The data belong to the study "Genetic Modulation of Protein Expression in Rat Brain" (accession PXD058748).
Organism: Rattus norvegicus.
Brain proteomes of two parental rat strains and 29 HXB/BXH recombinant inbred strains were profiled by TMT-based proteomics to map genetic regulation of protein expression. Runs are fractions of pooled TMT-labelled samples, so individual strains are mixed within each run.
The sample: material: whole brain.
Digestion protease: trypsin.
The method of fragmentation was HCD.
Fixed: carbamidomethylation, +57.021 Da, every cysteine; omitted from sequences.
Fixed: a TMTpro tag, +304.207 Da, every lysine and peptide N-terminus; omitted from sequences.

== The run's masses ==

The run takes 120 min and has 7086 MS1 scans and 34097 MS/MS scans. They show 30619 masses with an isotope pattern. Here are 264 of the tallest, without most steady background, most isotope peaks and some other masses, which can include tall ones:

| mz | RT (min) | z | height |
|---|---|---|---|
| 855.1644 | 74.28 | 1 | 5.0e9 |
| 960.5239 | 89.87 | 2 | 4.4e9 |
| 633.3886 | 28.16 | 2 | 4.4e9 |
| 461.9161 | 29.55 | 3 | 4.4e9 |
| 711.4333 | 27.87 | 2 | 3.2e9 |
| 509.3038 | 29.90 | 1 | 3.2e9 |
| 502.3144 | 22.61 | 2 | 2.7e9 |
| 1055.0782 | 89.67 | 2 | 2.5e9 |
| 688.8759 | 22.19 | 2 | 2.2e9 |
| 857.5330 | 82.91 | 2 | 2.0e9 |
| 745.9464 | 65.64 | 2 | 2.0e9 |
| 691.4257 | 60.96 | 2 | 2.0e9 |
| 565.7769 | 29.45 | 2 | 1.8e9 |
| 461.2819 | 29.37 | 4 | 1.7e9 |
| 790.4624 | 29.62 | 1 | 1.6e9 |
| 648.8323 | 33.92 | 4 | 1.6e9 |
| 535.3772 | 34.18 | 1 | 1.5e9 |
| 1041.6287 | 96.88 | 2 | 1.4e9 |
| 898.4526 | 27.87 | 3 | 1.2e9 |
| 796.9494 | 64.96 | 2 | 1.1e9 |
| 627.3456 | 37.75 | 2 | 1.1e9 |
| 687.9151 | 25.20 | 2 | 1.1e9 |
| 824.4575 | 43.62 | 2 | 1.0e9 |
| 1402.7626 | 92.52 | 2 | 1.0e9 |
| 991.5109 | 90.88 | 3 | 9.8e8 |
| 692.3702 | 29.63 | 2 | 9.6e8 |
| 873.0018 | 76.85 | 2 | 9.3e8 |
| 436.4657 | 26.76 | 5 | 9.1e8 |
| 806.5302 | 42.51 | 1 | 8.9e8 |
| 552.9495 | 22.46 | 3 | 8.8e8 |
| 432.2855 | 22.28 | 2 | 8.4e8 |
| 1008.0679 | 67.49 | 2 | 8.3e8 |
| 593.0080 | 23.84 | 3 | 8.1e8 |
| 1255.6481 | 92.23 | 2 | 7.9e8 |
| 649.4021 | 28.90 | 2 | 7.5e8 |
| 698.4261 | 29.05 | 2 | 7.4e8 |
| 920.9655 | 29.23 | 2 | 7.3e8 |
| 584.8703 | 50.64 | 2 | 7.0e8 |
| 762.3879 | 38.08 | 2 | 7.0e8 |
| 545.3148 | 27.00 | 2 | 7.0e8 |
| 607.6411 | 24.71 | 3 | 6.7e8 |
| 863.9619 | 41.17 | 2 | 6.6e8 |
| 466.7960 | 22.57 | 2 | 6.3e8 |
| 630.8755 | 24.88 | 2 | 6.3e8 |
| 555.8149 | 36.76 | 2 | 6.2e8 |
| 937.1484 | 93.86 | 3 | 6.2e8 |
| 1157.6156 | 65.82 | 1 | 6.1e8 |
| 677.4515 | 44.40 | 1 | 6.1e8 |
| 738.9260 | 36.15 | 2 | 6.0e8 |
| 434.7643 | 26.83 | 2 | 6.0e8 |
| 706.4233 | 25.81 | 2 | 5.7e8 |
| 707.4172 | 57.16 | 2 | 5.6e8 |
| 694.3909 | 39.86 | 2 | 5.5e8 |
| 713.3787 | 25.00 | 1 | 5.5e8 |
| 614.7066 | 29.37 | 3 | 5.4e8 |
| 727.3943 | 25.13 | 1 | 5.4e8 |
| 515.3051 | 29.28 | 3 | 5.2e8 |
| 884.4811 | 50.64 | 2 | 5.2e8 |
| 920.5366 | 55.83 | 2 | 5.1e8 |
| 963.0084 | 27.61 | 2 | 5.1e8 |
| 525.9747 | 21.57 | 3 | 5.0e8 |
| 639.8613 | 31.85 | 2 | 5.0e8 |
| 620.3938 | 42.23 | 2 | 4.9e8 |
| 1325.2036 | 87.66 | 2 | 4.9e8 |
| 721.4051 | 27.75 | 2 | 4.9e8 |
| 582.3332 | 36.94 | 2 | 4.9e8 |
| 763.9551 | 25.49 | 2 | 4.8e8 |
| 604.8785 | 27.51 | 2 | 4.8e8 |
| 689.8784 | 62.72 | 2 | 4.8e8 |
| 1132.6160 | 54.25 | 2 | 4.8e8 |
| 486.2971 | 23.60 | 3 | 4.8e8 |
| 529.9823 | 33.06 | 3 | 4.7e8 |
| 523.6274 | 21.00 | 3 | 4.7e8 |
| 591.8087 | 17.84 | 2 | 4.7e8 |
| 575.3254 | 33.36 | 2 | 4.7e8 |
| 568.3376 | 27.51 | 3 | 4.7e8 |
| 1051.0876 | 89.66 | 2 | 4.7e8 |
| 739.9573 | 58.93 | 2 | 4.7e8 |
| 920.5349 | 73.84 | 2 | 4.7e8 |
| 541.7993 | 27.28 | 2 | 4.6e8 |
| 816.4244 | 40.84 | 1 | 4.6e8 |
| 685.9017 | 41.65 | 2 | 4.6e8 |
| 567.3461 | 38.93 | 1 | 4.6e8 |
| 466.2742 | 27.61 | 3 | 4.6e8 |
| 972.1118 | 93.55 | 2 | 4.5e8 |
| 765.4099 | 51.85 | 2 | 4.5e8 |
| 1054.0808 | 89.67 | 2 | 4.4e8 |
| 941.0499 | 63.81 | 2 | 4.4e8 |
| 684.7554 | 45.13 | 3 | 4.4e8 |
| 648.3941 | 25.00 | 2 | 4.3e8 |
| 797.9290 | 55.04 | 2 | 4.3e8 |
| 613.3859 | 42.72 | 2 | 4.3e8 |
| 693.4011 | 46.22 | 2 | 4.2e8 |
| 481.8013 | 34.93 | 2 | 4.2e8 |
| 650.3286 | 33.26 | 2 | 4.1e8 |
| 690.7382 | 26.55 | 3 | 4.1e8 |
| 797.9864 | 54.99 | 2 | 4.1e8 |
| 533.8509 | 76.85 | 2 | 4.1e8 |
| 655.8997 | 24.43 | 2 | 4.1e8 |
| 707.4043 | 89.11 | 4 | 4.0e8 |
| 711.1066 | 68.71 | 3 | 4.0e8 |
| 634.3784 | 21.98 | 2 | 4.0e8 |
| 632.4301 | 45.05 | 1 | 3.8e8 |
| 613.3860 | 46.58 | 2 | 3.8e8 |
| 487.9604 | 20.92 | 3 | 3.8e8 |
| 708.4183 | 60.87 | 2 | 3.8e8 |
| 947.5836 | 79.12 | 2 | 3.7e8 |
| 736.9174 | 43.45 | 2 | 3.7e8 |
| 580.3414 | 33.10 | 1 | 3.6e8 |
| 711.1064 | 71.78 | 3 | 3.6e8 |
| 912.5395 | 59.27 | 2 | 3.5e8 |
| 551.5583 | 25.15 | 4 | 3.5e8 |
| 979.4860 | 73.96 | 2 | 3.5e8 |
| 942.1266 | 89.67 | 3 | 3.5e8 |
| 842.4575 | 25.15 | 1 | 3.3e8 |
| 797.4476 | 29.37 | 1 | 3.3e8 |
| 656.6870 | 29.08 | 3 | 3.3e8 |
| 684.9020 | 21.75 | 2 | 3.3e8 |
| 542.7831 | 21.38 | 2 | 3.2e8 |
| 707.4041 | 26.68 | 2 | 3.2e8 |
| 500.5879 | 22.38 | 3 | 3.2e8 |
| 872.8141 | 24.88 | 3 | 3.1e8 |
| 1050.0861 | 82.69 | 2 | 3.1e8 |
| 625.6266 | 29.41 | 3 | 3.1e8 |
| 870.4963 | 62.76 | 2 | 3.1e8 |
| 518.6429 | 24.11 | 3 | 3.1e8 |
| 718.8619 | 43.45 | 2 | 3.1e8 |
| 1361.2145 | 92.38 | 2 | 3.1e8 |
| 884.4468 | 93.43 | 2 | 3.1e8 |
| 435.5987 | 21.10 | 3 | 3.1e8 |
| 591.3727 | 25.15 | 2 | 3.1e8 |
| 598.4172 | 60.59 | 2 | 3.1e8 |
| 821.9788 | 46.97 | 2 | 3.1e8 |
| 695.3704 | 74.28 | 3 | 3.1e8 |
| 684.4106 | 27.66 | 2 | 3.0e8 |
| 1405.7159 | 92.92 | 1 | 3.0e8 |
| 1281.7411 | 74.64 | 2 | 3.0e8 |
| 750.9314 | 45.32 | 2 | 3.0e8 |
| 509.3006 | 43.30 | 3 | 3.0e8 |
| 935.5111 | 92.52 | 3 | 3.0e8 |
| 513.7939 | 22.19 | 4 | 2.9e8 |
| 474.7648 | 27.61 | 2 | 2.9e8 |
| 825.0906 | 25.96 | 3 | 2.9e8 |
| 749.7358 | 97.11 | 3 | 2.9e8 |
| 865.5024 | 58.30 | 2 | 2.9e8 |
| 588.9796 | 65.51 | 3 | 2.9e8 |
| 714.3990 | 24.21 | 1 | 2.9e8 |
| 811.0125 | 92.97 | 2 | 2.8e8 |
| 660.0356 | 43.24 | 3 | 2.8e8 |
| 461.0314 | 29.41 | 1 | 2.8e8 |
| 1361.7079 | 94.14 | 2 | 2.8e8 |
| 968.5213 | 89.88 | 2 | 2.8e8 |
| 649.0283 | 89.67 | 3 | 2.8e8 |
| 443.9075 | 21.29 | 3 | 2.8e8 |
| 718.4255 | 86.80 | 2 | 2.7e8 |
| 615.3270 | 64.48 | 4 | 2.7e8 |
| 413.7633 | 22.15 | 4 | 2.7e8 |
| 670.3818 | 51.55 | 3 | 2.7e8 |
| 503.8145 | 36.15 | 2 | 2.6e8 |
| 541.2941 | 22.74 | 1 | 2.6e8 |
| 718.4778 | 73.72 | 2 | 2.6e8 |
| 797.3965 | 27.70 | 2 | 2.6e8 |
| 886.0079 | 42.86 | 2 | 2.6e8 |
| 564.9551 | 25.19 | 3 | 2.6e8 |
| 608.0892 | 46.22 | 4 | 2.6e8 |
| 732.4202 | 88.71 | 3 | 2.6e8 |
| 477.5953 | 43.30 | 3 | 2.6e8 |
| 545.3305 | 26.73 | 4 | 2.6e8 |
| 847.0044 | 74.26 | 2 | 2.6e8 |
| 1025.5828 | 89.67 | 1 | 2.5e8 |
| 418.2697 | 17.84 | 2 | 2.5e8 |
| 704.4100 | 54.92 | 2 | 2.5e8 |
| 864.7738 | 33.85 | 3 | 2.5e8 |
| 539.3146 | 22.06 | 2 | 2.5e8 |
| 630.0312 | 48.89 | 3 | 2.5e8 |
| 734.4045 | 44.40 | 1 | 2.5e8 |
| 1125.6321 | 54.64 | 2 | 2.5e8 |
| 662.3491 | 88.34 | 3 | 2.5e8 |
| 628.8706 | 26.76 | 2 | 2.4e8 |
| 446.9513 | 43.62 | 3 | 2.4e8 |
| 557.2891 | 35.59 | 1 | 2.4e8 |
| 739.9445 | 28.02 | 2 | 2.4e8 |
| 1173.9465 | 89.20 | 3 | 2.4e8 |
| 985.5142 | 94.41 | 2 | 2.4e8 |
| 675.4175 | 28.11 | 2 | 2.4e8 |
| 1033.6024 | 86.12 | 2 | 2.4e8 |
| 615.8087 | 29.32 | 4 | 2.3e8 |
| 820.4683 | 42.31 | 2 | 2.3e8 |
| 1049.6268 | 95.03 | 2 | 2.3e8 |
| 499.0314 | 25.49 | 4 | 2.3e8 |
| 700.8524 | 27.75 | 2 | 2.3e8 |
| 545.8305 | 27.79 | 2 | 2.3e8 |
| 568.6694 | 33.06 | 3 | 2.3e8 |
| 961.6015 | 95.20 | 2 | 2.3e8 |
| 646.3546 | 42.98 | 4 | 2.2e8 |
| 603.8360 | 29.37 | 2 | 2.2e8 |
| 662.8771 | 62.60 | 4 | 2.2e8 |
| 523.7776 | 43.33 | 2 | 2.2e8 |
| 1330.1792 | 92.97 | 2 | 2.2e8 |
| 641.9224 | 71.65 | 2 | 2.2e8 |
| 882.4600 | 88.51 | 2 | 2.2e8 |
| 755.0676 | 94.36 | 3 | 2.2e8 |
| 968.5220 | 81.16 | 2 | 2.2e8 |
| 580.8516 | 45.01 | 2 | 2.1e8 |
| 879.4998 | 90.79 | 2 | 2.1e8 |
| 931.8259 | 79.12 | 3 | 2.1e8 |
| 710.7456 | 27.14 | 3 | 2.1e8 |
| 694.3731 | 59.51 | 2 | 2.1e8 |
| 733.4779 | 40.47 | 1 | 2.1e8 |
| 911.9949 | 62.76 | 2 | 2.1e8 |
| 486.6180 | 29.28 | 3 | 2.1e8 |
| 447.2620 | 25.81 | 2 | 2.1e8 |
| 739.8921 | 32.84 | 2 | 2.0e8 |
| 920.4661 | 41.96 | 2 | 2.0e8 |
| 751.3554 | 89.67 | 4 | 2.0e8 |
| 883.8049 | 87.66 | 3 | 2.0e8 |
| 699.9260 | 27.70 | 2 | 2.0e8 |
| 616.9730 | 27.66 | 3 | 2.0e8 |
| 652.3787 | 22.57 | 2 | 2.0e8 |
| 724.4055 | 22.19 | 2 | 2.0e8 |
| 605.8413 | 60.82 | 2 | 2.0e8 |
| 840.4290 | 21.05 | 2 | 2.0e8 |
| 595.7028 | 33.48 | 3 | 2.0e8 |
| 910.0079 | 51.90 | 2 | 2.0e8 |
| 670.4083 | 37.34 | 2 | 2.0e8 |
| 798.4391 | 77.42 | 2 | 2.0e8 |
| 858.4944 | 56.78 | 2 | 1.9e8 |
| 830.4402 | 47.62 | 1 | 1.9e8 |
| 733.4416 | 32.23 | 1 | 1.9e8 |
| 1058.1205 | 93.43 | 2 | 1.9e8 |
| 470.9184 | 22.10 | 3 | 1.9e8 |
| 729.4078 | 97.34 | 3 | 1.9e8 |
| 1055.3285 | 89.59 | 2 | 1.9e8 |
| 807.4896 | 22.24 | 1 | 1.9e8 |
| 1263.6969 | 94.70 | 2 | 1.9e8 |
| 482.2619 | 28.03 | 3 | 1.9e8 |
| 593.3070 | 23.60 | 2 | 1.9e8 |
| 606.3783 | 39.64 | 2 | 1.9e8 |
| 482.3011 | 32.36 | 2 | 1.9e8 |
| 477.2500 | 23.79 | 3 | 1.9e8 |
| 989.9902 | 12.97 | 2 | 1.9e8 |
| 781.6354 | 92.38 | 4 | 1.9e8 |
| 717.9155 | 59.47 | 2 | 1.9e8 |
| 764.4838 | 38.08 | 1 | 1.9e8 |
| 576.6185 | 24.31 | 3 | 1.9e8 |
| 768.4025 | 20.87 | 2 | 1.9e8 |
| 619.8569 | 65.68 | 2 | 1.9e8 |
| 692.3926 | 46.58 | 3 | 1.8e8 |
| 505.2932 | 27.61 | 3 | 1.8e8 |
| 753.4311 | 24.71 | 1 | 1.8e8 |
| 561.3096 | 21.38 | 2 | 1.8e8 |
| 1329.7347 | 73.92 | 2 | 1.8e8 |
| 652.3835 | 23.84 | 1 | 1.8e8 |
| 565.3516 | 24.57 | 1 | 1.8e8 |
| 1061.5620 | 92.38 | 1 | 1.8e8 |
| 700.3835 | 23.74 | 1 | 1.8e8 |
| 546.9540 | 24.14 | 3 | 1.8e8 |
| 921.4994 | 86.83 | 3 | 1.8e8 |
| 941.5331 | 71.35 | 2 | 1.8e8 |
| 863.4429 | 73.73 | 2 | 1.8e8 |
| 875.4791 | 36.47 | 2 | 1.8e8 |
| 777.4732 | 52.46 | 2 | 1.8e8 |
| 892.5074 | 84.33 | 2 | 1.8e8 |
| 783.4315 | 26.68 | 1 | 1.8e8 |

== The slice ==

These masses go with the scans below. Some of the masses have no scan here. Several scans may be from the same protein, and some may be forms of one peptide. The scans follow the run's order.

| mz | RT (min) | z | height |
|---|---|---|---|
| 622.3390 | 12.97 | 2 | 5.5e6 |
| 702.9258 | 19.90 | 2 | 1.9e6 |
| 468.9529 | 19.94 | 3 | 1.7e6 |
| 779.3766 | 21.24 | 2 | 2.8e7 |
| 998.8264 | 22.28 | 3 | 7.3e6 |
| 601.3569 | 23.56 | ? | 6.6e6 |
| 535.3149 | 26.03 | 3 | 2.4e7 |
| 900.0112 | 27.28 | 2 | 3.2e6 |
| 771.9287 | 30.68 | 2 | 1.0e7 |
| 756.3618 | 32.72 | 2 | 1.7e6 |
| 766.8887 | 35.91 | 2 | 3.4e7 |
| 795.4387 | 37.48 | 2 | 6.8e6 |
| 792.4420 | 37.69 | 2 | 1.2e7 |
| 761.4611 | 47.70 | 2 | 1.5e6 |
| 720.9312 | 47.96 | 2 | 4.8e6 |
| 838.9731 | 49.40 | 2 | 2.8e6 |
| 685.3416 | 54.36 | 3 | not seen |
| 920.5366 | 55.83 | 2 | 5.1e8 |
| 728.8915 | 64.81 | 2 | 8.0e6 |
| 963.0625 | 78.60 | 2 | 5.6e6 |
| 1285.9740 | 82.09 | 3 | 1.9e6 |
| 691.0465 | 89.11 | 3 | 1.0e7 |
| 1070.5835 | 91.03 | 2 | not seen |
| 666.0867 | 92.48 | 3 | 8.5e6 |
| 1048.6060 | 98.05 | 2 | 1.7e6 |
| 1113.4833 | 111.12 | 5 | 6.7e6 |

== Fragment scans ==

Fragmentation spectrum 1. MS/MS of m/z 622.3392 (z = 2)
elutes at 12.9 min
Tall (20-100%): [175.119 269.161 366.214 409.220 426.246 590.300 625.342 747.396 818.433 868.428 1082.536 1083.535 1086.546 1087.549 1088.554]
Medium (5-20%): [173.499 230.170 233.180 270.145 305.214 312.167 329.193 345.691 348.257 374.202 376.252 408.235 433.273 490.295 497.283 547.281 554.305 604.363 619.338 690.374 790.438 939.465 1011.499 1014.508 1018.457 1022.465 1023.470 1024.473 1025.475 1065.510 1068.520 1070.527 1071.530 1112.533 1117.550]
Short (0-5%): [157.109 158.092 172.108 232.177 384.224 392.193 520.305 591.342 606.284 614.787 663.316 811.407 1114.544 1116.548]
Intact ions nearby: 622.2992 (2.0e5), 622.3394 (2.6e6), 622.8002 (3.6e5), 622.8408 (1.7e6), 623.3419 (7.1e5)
Peak identities:
- y1-H2O+, 157.109
- y1-NH3+, 158.092
- y1+, 175.119
- intact tag, 305.214
- y3-NH3+, 312.167
- y3+, 329.193
- a1+, 348.257
- b1+, 376.252
- y4-H2O+, 408.235
- y4-NH3+, 409.220
- y4+, 426.246
- b2+, 433.273
- b3+, 490.295
- y5+, 497.283
- y6+, 554.305
- a4+, 591.342
- b4+, 619.338
- y7+, 625.342
- b5+, 690.374
- b6+, 747.396
- a7+, 790.438
- y9+, 811.407
- b7+, 818.433
- y10+, 868.428
Top candidate: AGGEAGAPPGR, 99%

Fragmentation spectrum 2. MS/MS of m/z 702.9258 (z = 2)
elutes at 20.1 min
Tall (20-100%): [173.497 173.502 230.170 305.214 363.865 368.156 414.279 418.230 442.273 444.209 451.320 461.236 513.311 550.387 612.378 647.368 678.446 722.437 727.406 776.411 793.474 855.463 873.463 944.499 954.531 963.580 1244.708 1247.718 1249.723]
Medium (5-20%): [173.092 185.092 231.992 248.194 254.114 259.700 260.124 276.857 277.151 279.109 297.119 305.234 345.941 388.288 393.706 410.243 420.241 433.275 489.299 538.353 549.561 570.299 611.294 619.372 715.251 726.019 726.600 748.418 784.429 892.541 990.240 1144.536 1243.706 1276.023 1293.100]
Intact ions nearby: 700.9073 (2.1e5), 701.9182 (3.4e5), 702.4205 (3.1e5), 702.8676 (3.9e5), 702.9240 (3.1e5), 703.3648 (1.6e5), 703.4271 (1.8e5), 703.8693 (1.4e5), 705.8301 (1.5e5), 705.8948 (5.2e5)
Peak identities:
- intact tag, 305.214
- a1+, 414.279
- b1+, 442.273
- y1+, 451.320
- b2+, 513.311
- y2+, 550.387
- b3+, 612.378
- y4+, 678.446
- b4+, 727.406
- b5+, 784.429
- y5+, 793.474
- b6+, 855.463
- y6+, 892.541
- b7+, 954.531
- y7+, 963.580
Top candidate: HAVDGAVK, 99%

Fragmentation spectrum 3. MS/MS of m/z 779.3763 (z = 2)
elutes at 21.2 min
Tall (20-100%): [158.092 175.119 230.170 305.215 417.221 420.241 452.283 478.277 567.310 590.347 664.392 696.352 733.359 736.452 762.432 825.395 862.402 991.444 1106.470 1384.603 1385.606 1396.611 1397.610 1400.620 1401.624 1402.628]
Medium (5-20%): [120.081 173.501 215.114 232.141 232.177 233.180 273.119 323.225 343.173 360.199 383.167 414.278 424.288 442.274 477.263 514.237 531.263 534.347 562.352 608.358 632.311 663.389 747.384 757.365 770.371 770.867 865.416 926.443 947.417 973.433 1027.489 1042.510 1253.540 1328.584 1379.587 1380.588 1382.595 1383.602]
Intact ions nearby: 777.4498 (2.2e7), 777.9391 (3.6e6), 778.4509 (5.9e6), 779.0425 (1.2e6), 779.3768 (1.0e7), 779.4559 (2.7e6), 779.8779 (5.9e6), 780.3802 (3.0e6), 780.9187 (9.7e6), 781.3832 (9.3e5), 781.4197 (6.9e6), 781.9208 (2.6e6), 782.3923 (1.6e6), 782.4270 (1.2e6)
Peak identities:
- immonium F, 120.081
- y1-NH3+, 158.092
- y1+, 175.119
- y2-NH3+, 215.114
- y2+, 232.141
- TNG internal, 273.119
- intact tag, 305.215
- y3-NH3+, 343.173
- y3+, 360.199
- y4+, 417.221
- a1+, 424.288
- b1+, 452.283
- y5-NH3+, 514.237
- y5+, 531.263
- b2+, 567.310
- y6+, 632.311
- b3+, 696.352
- y7+, 733.359
- precursor-H2O++, 770.371
- precursor-NH3++, 770.867
- b4+, 825.395
- y8+, 862.402
- b5+, 926.443
- y9-H2O+, 973.433
- y9+, 991.444
- b6+, 1027.489
- y10+, 1106.470
Top candidate: FDEETTNGQGR, 99%

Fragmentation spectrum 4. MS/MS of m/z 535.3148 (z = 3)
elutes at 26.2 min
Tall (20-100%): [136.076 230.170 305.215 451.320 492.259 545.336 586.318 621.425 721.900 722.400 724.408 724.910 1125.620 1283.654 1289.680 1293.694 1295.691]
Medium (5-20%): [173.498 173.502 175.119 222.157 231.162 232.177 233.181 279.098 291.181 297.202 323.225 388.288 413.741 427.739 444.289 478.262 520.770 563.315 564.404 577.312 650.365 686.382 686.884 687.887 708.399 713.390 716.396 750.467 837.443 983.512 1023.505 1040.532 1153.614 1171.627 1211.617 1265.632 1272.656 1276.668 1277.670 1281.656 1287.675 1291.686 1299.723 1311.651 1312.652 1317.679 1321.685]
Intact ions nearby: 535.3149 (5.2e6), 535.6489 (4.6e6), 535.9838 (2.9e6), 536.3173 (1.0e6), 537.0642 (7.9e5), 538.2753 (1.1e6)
Peak identities:
- immonium Y, 136.076
- b1++, 231.162
- intact tag, 305.215
- b4++, 427.739
- y1+, 451.320
- b5++, 492.259
- b6++, 520.770
- b2-NH3+, 545.336
- y7-H2O++, 563.315
- y2+, 564.404
- b7++, 577.312
- y3+, 621.425
- b3-NH3+, 708.399
- y4+, 750.467
- b4-NH3+, 837.443
- b5+, 983.512
- b6-NH3+, 1023.505
- b6+, 1040.532
- y7-H2O+, 1125.620
- b7+, 1153.614
Top candidate: RTYEEGLK, 99%

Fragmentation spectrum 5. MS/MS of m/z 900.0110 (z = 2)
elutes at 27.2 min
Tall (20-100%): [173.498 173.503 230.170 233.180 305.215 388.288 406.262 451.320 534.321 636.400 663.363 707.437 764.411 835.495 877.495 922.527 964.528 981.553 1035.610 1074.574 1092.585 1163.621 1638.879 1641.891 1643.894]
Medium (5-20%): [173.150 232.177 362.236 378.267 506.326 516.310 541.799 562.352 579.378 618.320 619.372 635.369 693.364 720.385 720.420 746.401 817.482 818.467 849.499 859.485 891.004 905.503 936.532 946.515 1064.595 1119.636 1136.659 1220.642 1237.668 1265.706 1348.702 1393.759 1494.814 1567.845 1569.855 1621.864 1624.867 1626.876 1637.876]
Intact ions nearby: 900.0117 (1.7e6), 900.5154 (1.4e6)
Peak identities:
- intact tag, 305.215
- a1+, 378.267
- b1+, 406.262
- y1+, 451.320
- a2+, 506.326
- b2-H2O+, 516.310
- b2+, 534.321
- y2-NH3+, 562.352
- y2+, 579.378
- y3-NH3+, 619.372
- a3+, 635.369
- y3+, 636.400
- b3+, 663.363
- y4+, 707.437
- b4-H2O+, 746.401
- b4+, 764.411
- y5-NH3+, 818.467
- y5+, 835.495
- a5+, 849.499
- b5-H2O+, 859.485
- b5+, 877.495
- precursor-H2O++, 891.004
- y6-NH3+, 905.503
- y6+, 922.527
- a6+, 936.532
- b6-H2O+, 946.515
- b6+, 964.528
- y7+, 1035.610
- a7+, 1064.595
- b7-H2O+, 1074.574
- b7+, 1092.585
- y8-NH3+, 1119.636
- y8+, 1136.659
- b8+, 1163.621
- b9+, 1220.642
- y9+, 1265.706
- b10+, 1348.702
- y10+, 1393.759
Top candidate: TQETLSQAGQK, 99%

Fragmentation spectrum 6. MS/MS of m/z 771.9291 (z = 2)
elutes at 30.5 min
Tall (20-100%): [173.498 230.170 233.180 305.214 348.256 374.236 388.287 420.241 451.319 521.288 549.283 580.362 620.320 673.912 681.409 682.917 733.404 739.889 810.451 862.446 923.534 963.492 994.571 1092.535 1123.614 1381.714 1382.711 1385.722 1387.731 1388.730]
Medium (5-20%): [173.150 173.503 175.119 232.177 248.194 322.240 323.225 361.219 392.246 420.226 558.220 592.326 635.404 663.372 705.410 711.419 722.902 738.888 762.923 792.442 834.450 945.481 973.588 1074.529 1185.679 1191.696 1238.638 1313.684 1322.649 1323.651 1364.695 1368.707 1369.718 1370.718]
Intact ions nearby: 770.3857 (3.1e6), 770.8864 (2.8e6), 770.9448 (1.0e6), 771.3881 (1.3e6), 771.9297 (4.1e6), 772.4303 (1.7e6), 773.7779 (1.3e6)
Peak identities:
- intact tag, 305.214
- a1+, 392.246
- b1+, 420.241
- y1+, 451.319
- a2+, 521.288
- b2+, 549.283
- y2+, 580.362
- a3+, 592.326
- b3+, 620.320
- y3+, 681.409
- a4+, 705.410
- b4+, 733.404
- precursor-H2O++, 762.923
- y4-H2O+, 792.442
- y4+, 810.451
- a5+, 834.450
- b5+, 862.446
- y5+, 923.534
- b6-H2O+, 945.481
- b6+, 963.492
- y6+, 994.571
- b7-H2O+, 1074.529
- b7+, 1092.535
- y7+, 1123.614
Top candidate: DEALETEK, 99%

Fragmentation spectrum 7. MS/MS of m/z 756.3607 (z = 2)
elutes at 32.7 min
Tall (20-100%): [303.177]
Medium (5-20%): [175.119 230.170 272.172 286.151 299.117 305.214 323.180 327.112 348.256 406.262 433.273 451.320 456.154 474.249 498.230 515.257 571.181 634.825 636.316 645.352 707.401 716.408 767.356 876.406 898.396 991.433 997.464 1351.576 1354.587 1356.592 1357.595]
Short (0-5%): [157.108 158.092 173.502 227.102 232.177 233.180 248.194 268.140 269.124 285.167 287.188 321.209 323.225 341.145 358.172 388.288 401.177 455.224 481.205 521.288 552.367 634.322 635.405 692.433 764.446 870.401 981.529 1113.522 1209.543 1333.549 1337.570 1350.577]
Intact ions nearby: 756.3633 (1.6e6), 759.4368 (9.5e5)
Peak identities:
- y1-H2O+, 157.108
- y1-NH3+, 158.092
- y1+, 175.119
- y2-H2O+, 285.167
- y2-NH3+, 286.151
- y2+, 303.177
- intact tag, 305.214
- PDQ internal, 341.145
- y3-NH3+, 401.177
- b1+, 406.262
- y4-NH3+, 498.230
- y4+, 515.257
- b2+, 521.288
- b3+, 636.316
- b4+, 767.356
- a5+, 870.401
- y7+, 876.406
- b5+, 898.396
- y8+, 991.433
- b6+, 997.464
- b8+, 1209.543
Top candidate: TDDMMVPDQR, 99%

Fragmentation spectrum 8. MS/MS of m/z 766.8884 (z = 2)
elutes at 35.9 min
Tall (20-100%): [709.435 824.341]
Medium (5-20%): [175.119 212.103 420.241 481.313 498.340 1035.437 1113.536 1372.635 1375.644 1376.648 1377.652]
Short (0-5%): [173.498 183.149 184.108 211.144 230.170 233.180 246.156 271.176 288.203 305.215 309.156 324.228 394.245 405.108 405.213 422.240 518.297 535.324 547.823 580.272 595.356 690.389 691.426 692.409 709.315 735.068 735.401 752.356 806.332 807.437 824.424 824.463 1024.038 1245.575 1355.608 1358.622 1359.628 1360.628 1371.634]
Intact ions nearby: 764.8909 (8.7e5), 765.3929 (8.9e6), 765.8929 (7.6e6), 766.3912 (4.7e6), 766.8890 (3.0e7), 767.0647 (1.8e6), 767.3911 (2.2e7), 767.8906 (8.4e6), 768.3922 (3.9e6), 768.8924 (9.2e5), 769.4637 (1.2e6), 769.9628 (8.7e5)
Peak identities:
- y1+, 175.119
- PL-CO internal, 183.149
- PN-CO internal, 184.108
- PL internal, 211.144
- PN internal, 212.103
- y2-NH3+, 271.176
- y2+, 288.203
- intact tag, 305.215
- PNP internal, 309.156
- PLI internal, 324.228
- CED internal, 405.108
- b1+, 420.241
- PNPL internal, 422.240
- y4-NH3+, 481.313
- y4+, 498.340
- PNPLI internal, 535.324
- b2+, 580.272
- y5-NH3+, 595.356
- y6-NH3+, 692.409
- b3+, 709.315
- y6+, 709.435
- b4-H2O+, 806.332
- y7-NH3+, 807.437
- b4+, 824.341
- y7+, 824.463
- b6+, 1035.437
- y9+, 1113.536
- b8+, 1245.575
Top candidate: DCEDPNPLIR, 99%

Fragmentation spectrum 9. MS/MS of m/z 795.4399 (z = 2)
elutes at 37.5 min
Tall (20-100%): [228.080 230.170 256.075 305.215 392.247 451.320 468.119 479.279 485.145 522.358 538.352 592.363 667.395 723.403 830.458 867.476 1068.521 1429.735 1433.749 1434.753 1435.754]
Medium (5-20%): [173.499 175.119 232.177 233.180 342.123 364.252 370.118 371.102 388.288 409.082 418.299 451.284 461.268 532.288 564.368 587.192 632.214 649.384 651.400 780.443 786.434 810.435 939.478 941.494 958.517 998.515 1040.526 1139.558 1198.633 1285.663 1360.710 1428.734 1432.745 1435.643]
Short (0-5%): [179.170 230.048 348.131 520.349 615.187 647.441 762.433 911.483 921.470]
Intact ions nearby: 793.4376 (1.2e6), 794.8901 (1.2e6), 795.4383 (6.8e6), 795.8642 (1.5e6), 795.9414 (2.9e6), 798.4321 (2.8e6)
Peak identities:
- intact tag, 305.215
- a1+, 364.252
- b1+, 392.247
- a2+, 451.284
- y1+, 451.320
- b2-H2O+, 461.268
- b2+, 479.279
- y2+, 522.358
- a3+, 564.368
- b3+, 592.363
- y3+, 651.400
- b4+, 723.403
- y4-H2O+, 762.433
- y4+, 780.443
- precursor-H2O++, 786.434
- b5+, 810.435
- y5+, 867.476
- a6+, 911.483
- b6-H2O+, 921.470
- b6+, 939.478
- y6+, 998.515
- a7+, 1040.526
- b7+, 1068.521
- b8+, 1139.558
- y8+, 1198.633
Top candidate: SSLMSEEAK, 99%

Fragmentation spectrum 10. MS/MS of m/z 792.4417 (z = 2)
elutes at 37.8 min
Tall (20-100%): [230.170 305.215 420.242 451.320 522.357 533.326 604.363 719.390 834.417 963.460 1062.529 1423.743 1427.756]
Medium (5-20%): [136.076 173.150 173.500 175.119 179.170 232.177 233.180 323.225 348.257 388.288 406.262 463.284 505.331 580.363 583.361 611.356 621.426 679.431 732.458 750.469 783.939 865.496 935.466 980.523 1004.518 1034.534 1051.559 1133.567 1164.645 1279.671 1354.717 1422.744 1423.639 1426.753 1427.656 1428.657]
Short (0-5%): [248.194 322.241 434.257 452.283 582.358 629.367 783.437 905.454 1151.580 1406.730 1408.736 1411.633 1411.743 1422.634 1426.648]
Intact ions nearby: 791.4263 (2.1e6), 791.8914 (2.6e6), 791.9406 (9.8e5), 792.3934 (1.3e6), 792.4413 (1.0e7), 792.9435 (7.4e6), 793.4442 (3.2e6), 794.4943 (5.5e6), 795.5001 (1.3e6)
Peak identities:
- intact tag, 305.215
- b1+, 420.242
- y1+, 451.320
- a2+, 505.331
- y2+, 522.357
- b2+, 533.326
- b3+, 604.363
- y3+, 621.426
- b4+, 719.390
- y4-H2O+, 732.458
- y4+, 750.469
- precursor-H2O++, 783.437
- precursor-H2O++ isotope, 783.939
- b5+, 834.417
- y5+, 865.496
- a6+, 935.466
- b6+, 963.460
- y6+, 980.523
- y7-NH3+, 1034.534
- y7+, 1051.559
- b7+, 1062.529
- b8+, 1133.567
- y8+, 1164.645
Top candidate: DIADDEVAK, 99%

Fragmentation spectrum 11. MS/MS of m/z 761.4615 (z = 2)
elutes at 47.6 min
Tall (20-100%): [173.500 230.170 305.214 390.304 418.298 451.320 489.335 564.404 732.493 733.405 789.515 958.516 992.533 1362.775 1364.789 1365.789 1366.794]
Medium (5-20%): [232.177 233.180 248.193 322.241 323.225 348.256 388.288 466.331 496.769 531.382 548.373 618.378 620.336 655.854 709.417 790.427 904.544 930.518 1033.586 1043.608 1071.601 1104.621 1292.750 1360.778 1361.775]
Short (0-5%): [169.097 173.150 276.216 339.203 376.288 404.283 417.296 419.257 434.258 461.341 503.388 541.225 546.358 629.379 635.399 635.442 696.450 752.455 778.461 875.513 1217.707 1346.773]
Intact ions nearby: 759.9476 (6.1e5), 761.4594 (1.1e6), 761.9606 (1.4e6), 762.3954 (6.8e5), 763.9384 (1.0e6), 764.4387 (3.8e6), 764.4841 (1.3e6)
Peak identities:
- PA internal, 169.097
- intact tag, 305.214
- GPAI internal, 339.203
- a1+, 390.304
- b1+, 418.298
- y1+, 451.320
- a2+, 461.341
- b2+, 489.335
- y2+, 564.404
- b3+, 618.378
- y3+, 635.442
- y4+, 732.493
- b4+, 733.405
- precursor-H2O++, 752.455
- y5+, 789.515
- b5+, 790.427
- y6+, 904.544
- a7+, 930.518
- b7+, 958.516
- y7+, 1033.586
- a8+, 1043.608
- b8+, 1071.601
- y8+, 1104.621
Top candidate: LAEDGPAIK, 99%

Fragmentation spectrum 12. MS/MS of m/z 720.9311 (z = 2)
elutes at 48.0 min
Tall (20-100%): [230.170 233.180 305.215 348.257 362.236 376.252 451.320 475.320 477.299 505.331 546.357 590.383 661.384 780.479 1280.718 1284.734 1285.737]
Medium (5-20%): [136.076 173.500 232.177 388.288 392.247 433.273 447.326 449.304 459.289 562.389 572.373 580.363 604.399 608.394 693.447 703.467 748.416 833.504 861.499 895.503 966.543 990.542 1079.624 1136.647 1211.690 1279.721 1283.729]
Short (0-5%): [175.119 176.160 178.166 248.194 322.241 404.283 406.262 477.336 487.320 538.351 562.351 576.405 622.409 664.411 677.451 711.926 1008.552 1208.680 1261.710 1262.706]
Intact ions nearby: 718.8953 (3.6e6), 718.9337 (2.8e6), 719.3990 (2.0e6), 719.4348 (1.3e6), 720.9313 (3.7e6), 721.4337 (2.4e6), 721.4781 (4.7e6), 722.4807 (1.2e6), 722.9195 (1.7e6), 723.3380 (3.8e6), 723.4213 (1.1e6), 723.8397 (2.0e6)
Peak identities:
- intact tag, 305.215
- b1+, 362.236
- a2+, 447.326
- y1+, 451.320
- b2+, 475.320
- b3+, 546.357
- y2-H2O+, 562.351
- y2+, 580.363
- b4+, 661.384
- y3+, 693.447
- precursor-H2O++, 711.926
- b5+, 748.416
- y4+, 780.479
- a6+, 833.504
- b6+, 861.499
- y5+, 895.503
- y6+, 966.543
- b7+, 990.542
- y7+, 1079.624
Top candidate: GIADSLEK, 99%

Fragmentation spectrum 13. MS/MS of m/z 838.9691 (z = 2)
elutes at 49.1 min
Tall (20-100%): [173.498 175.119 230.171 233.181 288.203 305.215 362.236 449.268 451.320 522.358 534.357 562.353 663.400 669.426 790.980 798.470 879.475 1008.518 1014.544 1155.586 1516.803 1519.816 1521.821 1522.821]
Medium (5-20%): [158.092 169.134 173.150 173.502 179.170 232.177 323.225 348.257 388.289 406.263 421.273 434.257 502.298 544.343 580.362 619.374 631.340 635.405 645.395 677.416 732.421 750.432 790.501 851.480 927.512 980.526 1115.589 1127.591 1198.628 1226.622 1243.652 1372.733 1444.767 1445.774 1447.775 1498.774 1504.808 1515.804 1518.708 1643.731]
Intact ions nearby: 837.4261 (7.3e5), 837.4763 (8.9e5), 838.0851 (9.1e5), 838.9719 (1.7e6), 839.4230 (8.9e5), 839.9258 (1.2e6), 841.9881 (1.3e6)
Peak identities:
- intact tag, 305.215
- b1+, 362.236
- a2+, 421.273
- b2+, 449.268
- y1+, 451.320
- y2+, 522.358
- a3+, 534.357
- b3-H2O+, 544.343
- b3+, 562.353
- a4+, 635.405
- b4-H2O+, 645.395
- b4+, 663.400
- y3+, 669.426
- b5-H2O+, 732.421
- b5+, 750.432
- y4+, 798.470
- a6+, 851.480
- b6+, 879.475
- y5+, 927.512
- a7+, 980.526
- b7+, 1008.518
- y6+, 1014.544
- y7+, 1115.589
- a8+, 1127.591
- b8+, 1155.586
- a9+, 1198.628
- b9+, 1226.622
Top candidate: GSLTSEEFAK, 99%

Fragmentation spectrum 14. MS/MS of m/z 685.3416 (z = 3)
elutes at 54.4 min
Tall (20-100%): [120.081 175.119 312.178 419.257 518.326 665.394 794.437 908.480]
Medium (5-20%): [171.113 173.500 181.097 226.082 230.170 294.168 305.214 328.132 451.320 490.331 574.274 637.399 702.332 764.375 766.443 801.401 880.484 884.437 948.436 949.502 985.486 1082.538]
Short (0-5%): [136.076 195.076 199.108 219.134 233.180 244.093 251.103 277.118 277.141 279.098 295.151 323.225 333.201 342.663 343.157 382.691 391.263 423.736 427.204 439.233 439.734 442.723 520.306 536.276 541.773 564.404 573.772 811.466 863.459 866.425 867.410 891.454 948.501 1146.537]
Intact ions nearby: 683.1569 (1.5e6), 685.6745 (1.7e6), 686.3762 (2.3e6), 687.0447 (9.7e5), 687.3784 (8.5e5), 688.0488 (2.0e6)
Peak identities:
- immonium F, 120.081
- PT-CO internal, 171.113
- y1+, 175.119
- PT-H2O internal, 181.097
- PT internal, 199.108
- EN-H2O internal, 226.082
- EN internal, 244.093
- FE internal, 277.118
- y2-H2O+, 294.168
- y2-NH3+, 295.151
- intact tag, 305.214
- y2+, 312.178
- y5-H2O++, 342.663
- y5-NH3++, 343.157
- a1+, 391.263
- b1+, 419.257
- y3+, 427.204
- a2+, 490.331
- b2+, 518.326
- y9-CH4SO++, 541.773
- y9++, 573.772
- y4+, 574.274
- a3+, 637.399
- b3+, 665.394
- y5+, 702.332
- a4+, 766.443
- b4+, 794.437
- y6+, 801.401
- a5+, 880.484
- y7-CH4SO+, 884.437
- b5-NH3+, 891.454
- b5+, 908.480
- y7+, 948.436
- y8-CH4SO+, 985.486
- y9-CH4SO+, 1082.538
- y9+, 1146.537
Top candidate: NVFENPTM[+15.9949]VQFDHR, 99%

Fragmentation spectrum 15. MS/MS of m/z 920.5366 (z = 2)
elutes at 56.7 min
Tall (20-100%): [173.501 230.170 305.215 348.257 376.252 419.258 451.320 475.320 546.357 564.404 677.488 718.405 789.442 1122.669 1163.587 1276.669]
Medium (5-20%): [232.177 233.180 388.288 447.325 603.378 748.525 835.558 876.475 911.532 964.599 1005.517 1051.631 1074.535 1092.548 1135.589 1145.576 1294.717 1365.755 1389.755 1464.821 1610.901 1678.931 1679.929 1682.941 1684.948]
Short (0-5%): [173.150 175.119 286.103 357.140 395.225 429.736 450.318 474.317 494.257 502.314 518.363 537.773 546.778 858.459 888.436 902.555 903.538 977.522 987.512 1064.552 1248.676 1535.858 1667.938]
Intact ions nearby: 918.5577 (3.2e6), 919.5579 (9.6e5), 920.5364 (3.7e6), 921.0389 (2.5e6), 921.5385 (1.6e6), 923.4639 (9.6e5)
Peak identities:
- intact tag, 305.215
- a1+, 348.257
- b1+, 376.252
- a2+, 447.325
- y1+, 451.320
- b2+, 475.320
- a3+, 518.363
- b3+, 546.357
- y2+, 564.404
- b4+, 603.378
- y3+, 677.488
- b5+, 718.405
- y4+, 748.525
- b6+, 789.442
- y5+, 835.558
- b7-H2O+, 858.459
- b7+, 876.475
- precursor-H2O++, 911.532
- y6+, 964.599
- a8+, 977.522
- b8-H2O+, 987.512
- b8+, 1005.517
- y7+, 1051.631
- a9+, 1064.552
- b9-H2O+, 1074.535
- b9+, 1092.548
- y8+, 1122.669
- a10+, 1135.589
- b10-H2O+, 1145.576
- b10+, 1163.587
- a11+, 1248.676
- b11+, 1276.669
- y10+, 1294.717
- y11+, 1365.755
- b12+, 1389.755
- y12+, 1464.821
Top candidate: AVAGDASESALLK, 99%

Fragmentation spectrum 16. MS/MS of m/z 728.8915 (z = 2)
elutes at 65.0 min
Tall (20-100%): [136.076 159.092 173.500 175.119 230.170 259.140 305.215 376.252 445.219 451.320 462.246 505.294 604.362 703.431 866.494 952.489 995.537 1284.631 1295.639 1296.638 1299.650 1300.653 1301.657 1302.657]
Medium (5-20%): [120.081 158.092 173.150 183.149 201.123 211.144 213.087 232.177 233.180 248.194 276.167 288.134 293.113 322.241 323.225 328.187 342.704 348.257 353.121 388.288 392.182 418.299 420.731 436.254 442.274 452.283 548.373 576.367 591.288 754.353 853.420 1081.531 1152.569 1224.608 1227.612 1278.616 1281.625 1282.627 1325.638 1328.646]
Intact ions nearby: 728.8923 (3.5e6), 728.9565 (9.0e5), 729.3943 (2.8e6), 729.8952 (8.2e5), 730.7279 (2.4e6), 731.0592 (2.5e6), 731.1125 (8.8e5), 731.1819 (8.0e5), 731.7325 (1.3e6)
Peak identities:
- immonium Y, 136.076
- y1-NH3+, 158.092
- immonium W, 159.092
- y1+, 175.119
- y2-NH3+, 259.140
- y2+, 276.167
- intact tag, 305.215
- EVV internal, 328.187
- a1+, 348.257
- b1+, 376.252
- VYE internal, 392.182
- y3-NH3+, 445.219
- y3+, 462.246
- b2+, 505.294
- a3+, 576.367
- y4+, 591.288
- b3+, 604.362
- b4+, 703.431
- y5+, 754.353
- y6+, 853.420
- b5+, 866.494
- y7+, 952.489
- b6+, 995.537
- y8+, 1081.531
Top candidate: AEVVYEWTR, 99%

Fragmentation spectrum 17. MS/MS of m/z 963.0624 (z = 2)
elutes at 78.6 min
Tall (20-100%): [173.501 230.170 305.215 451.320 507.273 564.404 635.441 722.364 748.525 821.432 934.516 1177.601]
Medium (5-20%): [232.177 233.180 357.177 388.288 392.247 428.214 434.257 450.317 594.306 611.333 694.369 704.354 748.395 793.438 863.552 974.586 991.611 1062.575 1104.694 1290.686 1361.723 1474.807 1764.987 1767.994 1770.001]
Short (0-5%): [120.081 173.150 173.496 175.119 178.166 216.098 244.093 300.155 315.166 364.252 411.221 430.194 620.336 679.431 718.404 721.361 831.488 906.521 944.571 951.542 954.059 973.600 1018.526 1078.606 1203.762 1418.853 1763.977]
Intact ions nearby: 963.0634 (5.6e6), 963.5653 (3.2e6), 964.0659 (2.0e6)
Peak identities:
- SQ internal, 216.098
- QD internal, 244.093
- DIA internal, 300.155
- intact tag, 305.215
- SQV internal, 315.166
- IQD internal, 357.177
- a1+, 364.252
- b1+, 392.247
- QDIA internal, 428.214
- DSQV internal, 430.194
- y1+, 451.320
- b2+, 507.273
- y2+, 564.404
- b3+, 594.306
- y3+, 635.441
- a4+, 694.369
- b4-H2O+, 704.354
- b4+, 722.364
- y4+, 748.525
- a5+, 793.438
- b5+, 821.432
- y5+, 863.552
- a6+, 906.521
- b6+, 934.516
- precursor-H2O++, 954.059
- y6-H2O+, 973.600
- y6-NH3+, 974.586
- y6+, 991.611
- b7+, 1062.575
- y7+, 1104.694
- b8+, 1177.601
- y8+, 1203.762
- b9+, 1290.686
- b10+, 1361.723
- y10+, 1418.853
- b11+, 1474.807
Top candidate: SDSQVIQDIALK, 99%

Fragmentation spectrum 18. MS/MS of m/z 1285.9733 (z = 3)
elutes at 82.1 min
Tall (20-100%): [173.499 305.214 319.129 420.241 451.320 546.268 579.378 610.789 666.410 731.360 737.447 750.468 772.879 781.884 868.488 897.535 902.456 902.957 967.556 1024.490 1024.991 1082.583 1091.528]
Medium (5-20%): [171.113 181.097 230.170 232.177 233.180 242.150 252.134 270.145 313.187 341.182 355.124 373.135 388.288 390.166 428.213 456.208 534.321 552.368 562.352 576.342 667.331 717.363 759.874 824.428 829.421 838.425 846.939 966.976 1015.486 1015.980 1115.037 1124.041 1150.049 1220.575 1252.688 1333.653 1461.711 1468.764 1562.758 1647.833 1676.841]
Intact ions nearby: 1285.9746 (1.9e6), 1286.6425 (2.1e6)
Peak identities:
- GL internal, 171.113
- LQ internal, 242.150
- PTA-H2O internal, 252.134
- PTA internal, 270.145
- intact tag, 305.214
- PTAA internal, 341.182
- QED-H2O internal, 355.124
- QED internal, 373.135
- b1+, 420.241
- PTAAS internal, 428.213
- y1+, 451.320
- b7++, 546.268
- y2-NH3+, 562.352
- b2+, 576.342
- y2+, 579.378
- b8++, 610.789
- y3+, 666.410
- b9++, 667.331
- b10++, 731.360
- y4+, 737.447
- b11-H2O++, 772.879
- b11++, 781.884
- b12-H2O++, 829.421
- b12++, 838.425
- y5+, 868.488
- b13++, 902.456
- b13++ isotope, 902.957
- b14++, 966.976
- y6+, 967.556
- b15-H2O++, 1015.486
- b15-NH3++, 1015.980
- b15++, 1024.490
- b15++ isotope, 1024.991
- y7+, 1082.583
- b7+, 1091.528
- b17-NH3++, 1115.037
- b18-H2O++, 1150.049
- b8+, 1220.575
- y9+, 1252.688
- b9+, 1333.653
- b10+, 1461.711
- y11+, 1468.764
- b11+, 1562.758
Top candidate: DRPSESDELQTIQEDPTAASEGLDVMASQK, 99%

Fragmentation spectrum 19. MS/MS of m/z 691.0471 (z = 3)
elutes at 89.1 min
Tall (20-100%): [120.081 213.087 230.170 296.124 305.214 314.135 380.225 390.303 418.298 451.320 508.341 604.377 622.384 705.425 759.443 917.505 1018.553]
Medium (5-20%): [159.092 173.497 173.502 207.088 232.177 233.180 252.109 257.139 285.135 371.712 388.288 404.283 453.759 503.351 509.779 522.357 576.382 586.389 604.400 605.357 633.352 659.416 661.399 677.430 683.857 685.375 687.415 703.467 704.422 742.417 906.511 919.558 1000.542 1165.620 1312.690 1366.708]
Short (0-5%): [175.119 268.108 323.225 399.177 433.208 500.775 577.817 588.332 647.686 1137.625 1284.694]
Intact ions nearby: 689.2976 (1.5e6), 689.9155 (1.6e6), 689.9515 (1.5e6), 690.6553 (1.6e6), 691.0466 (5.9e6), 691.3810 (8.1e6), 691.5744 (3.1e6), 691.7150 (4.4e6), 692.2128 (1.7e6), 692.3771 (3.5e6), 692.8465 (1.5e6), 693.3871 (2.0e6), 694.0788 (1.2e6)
Peak identities:
- immonium F, 120.081
- immonium W, 159.092
- PD internal, 213.087
- HN internal, 252.109
- FH-CO internal, 257.139
- FH internal, 285.135
- TPD-H2O internal, 296.124
- intact tag, 305.214
- TPD internal, 314.135
- y4-NH3++, 371.712
- y4++, 380.225
- a1+, 390.303
- FHN internal, 399.177
- b1+, 418.298
- y1+, 451.320
- y5++, 453.759
- y2+, 508.341
- a2+, 576.382
- y7++, 577.817
- b2+, 604.377
- y3-NH3+, 605.357
- y3+, 622.384
- a3+, 677.430
- y9++, 683.857
- precursor-NH3+++, 685.375
- b3-H2O+, 687.415
- b3+, 705.425
- y4-NH3+, 742.417
- y4+, 759.443
- y5+, 906.511
- b5+, 917.505
- b6-H2O+, 1000.542
- b6+, 1018.553
- a7+, 1137.625
- b7+, 1165.620
- a8+, 1284.694
- b8+, 1312.690
- y9+, 1366.708
Top candidate: IWTPDTFFHNGK, 99%

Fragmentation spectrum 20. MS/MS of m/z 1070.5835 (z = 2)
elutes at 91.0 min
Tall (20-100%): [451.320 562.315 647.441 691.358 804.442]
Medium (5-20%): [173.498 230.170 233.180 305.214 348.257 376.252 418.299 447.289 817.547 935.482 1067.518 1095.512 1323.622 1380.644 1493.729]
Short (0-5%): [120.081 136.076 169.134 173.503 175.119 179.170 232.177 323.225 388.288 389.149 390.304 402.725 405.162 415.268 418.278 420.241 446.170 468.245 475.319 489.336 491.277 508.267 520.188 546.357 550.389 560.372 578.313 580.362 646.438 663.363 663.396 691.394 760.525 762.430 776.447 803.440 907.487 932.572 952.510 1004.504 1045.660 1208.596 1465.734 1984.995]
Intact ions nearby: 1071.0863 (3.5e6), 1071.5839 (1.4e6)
Peak identities:
- intact tag, 305.214
- a1+, 348.257
- b1+, 376.252
- CID internal, 389.149
- LMC internal, 405.162
- CIDG internal, 446.170
- b2+, 447.289
- y1+, 451.320
- MCID internal, 520.188
- y2+, 550.389
- b3+, 562.315
- y3+, 647.441
- a4+, 663.363
- b4+, 691.358
- y4+, 760.525
- a5+, 776.447
- b5+, 804.442
- y5+, 817.547
- a6+, 907.487
- y6+, 932.572
- b6+, 935.482
- y7+, 1045.660
- a7+, 1067.518
- b7+, 1095.512
- b8+, 1208.596
- b9+, 1323.622
- b10+, 1380.644
- a11+, 1465.734
- b11+, 1493.729
Top candidate: AADELMCIDGIPVK, 99%

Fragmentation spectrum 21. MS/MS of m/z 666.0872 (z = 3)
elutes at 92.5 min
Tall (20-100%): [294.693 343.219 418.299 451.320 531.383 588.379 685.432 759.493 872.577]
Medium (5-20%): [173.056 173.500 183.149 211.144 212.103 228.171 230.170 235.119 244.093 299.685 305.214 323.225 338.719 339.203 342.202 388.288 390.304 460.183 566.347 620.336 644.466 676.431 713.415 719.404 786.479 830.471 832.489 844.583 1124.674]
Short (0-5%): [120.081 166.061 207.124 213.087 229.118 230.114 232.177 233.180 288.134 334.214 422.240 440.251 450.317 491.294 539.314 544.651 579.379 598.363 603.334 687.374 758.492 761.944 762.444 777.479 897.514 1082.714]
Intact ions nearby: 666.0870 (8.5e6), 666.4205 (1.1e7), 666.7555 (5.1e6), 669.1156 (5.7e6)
Peak identities:
- IP-CO internal, 183.149
- PH-CO internal, 207.124
- IP internal, 211.144
- QT-H2O internal, 212.103
- LD internal, 229.118
- QT internal, 230.114
- PH internal, 235.119
- y2++, 294.693
- intact tag, 305.214
- PLQ internal, 339.203
- LLD internal, 342.202
- y3++, 343.219
- a1+, 390.304
- b1+, 418.299
- PLQT internal, 440.251
- y1+, 451.320
- b2+, 531.383
- y2+, 588.379
- b3+, 644.466
- y3+, 685.432
- b4+, 759.493
- y4+, 786.479
- a5+, 844.583
- b5+, 872.577
- y5-NH3+, 897.514
- b7+, 1082.714
- y7+, 1124.674
Top candidate: LLLDIPLQTPHK, 99%

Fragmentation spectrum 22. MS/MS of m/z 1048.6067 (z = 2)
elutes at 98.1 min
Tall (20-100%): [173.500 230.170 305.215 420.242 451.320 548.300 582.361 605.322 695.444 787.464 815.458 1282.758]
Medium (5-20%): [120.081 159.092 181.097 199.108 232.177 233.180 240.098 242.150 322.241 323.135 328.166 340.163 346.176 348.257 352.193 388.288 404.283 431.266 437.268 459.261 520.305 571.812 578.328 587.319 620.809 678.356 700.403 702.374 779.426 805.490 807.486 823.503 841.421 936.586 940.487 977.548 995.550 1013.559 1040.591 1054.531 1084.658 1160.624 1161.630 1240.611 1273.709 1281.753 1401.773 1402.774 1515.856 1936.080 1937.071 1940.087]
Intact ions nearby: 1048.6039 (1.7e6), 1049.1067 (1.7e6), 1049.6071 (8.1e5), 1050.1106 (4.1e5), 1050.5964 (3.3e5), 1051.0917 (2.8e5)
Peak identities:
- immonium F, 120.081
- PT-H2O internal, 181.097
- PT internal, 199.108
- LQ internal, 242.150
- intact tag, 305.215
- PTF-H2O internal, 328.166
- PTF internal, 346.176
- b1+, 420.242
- y1+, 451.320
- LPTF internal, 459.261
- a2+, 520.305
- b2+, 548.300
- y2+, 582.361
- PTFLQ internal, 587.319
- b3+, 605.322
- y3+, 695.444
- PTFLQL internal, 700.403
- b4+, 702.374
- a5+, 787.464
- y4-H2O+, 805.490
- b5+, 815.458
- y4+, 823.503
- y5+, 936.586
- b7-H2O+, 995.550
- b7+, 1013.559
- b8+, 1160.624
- b8+ isotope, 1161.630
- b9+, 1273.709
- y8+, 1281.753
- b10+, 1401.773
Top candidate: DQGPLPTFLQLMK, 99%

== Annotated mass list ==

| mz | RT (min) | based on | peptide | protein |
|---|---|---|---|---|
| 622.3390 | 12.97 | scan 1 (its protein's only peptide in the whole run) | AGGEAGAPPGR | Slc30a1 (rests on one peptide) |
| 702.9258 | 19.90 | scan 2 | HAVDGAVK | Gcn1 |
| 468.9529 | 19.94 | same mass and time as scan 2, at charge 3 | HAVDGAVK | Gcn1 |
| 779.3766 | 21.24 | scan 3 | FDEETTNGQGR | Tmod2 |
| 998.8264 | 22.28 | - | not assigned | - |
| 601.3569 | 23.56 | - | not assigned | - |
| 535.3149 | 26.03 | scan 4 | RTYEEGLK | Stip1 |
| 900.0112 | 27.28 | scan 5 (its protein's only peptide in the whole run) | TQETLSQAGQK | Tpd52l2 (rests on one peptide) |
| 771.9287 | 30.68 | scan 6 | DEALETEK | Actr1b |
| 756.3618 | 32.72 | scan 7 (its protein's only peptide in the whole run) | TDDMMVPDQR | Arid1b (rests on one peptide) |
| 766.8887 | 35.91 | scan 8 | DCEDPNPLIR | Ap2b1 (or a close relative) |
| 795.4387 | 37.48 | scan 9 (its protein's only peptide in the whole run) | SSLMSEEAK | Stx8 (rests on one peptide) |
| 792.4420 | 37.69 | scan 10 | DIADDEVAK | Syne1 |
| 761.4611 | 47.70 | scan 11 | LAEDGPAIK | Magi3 |
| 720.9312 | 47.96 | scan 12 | GIADSLEK | Syne1 |
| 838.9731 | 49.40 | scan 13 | GSLTSEEFAK | Vps36 |
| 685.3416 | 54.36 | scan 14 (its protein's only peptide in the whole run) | NVFENPTM[+15.9949]VQFDHR | Cox15 (rests on one peptide) |
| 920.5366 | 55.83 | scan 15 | AVAGDASESALLK | Atp1a1 |
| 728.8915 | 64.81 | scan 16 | AEVVYEWTR | Gabra1 |
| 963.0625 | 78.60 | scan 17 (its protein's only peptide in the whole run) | SDSQVIQDIALK | Dennd10 (rests on one peptide) |
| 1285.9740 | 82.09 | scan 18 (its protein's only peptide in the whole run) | DRPSESDELQTIQEDPTAASEGLDVMASQK | Mbp (rests on one peptide) |
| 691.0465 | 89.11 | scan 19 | IWTPDTFFHNGK | Gabra1 (or a close relative) |
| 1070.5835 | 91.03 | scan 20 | AADELMCIDGIPVK | Magi3 |
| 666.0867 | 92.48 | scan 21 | LLLDIPLQTPHK | Ranbp2 |
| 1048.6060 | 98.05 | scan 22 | DQGPLPTFLQLMK | Pnma2 |
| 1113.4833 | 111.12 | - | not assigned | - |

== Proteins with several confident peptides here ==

- Scans 10 and 12: 2 peptides of Spectrin repeat containing nuclear envelope protein 1 (Syne1, A0ABK0LEP2). These scans cover residues 7276-7284 and 7684-7691 of its 8820 residues.
- Scans 11 and 20: 2 peptides of Membrane-associated guanylate kinase, WW and PDZ domain-containing protein 3 (Magi3, Q9JK71). These scans cover residues 772-785 and 1051-1059 of its 1470 residues.
- Scans 16 and 19: 2 peptides of Gamma-aminobutyric acid receptor subunit alpha-1 (Gabra1, P62813). These scans cover residues 120-131 and 191-199 of its 455 residues. 1 of the peptides could also come from a close relative.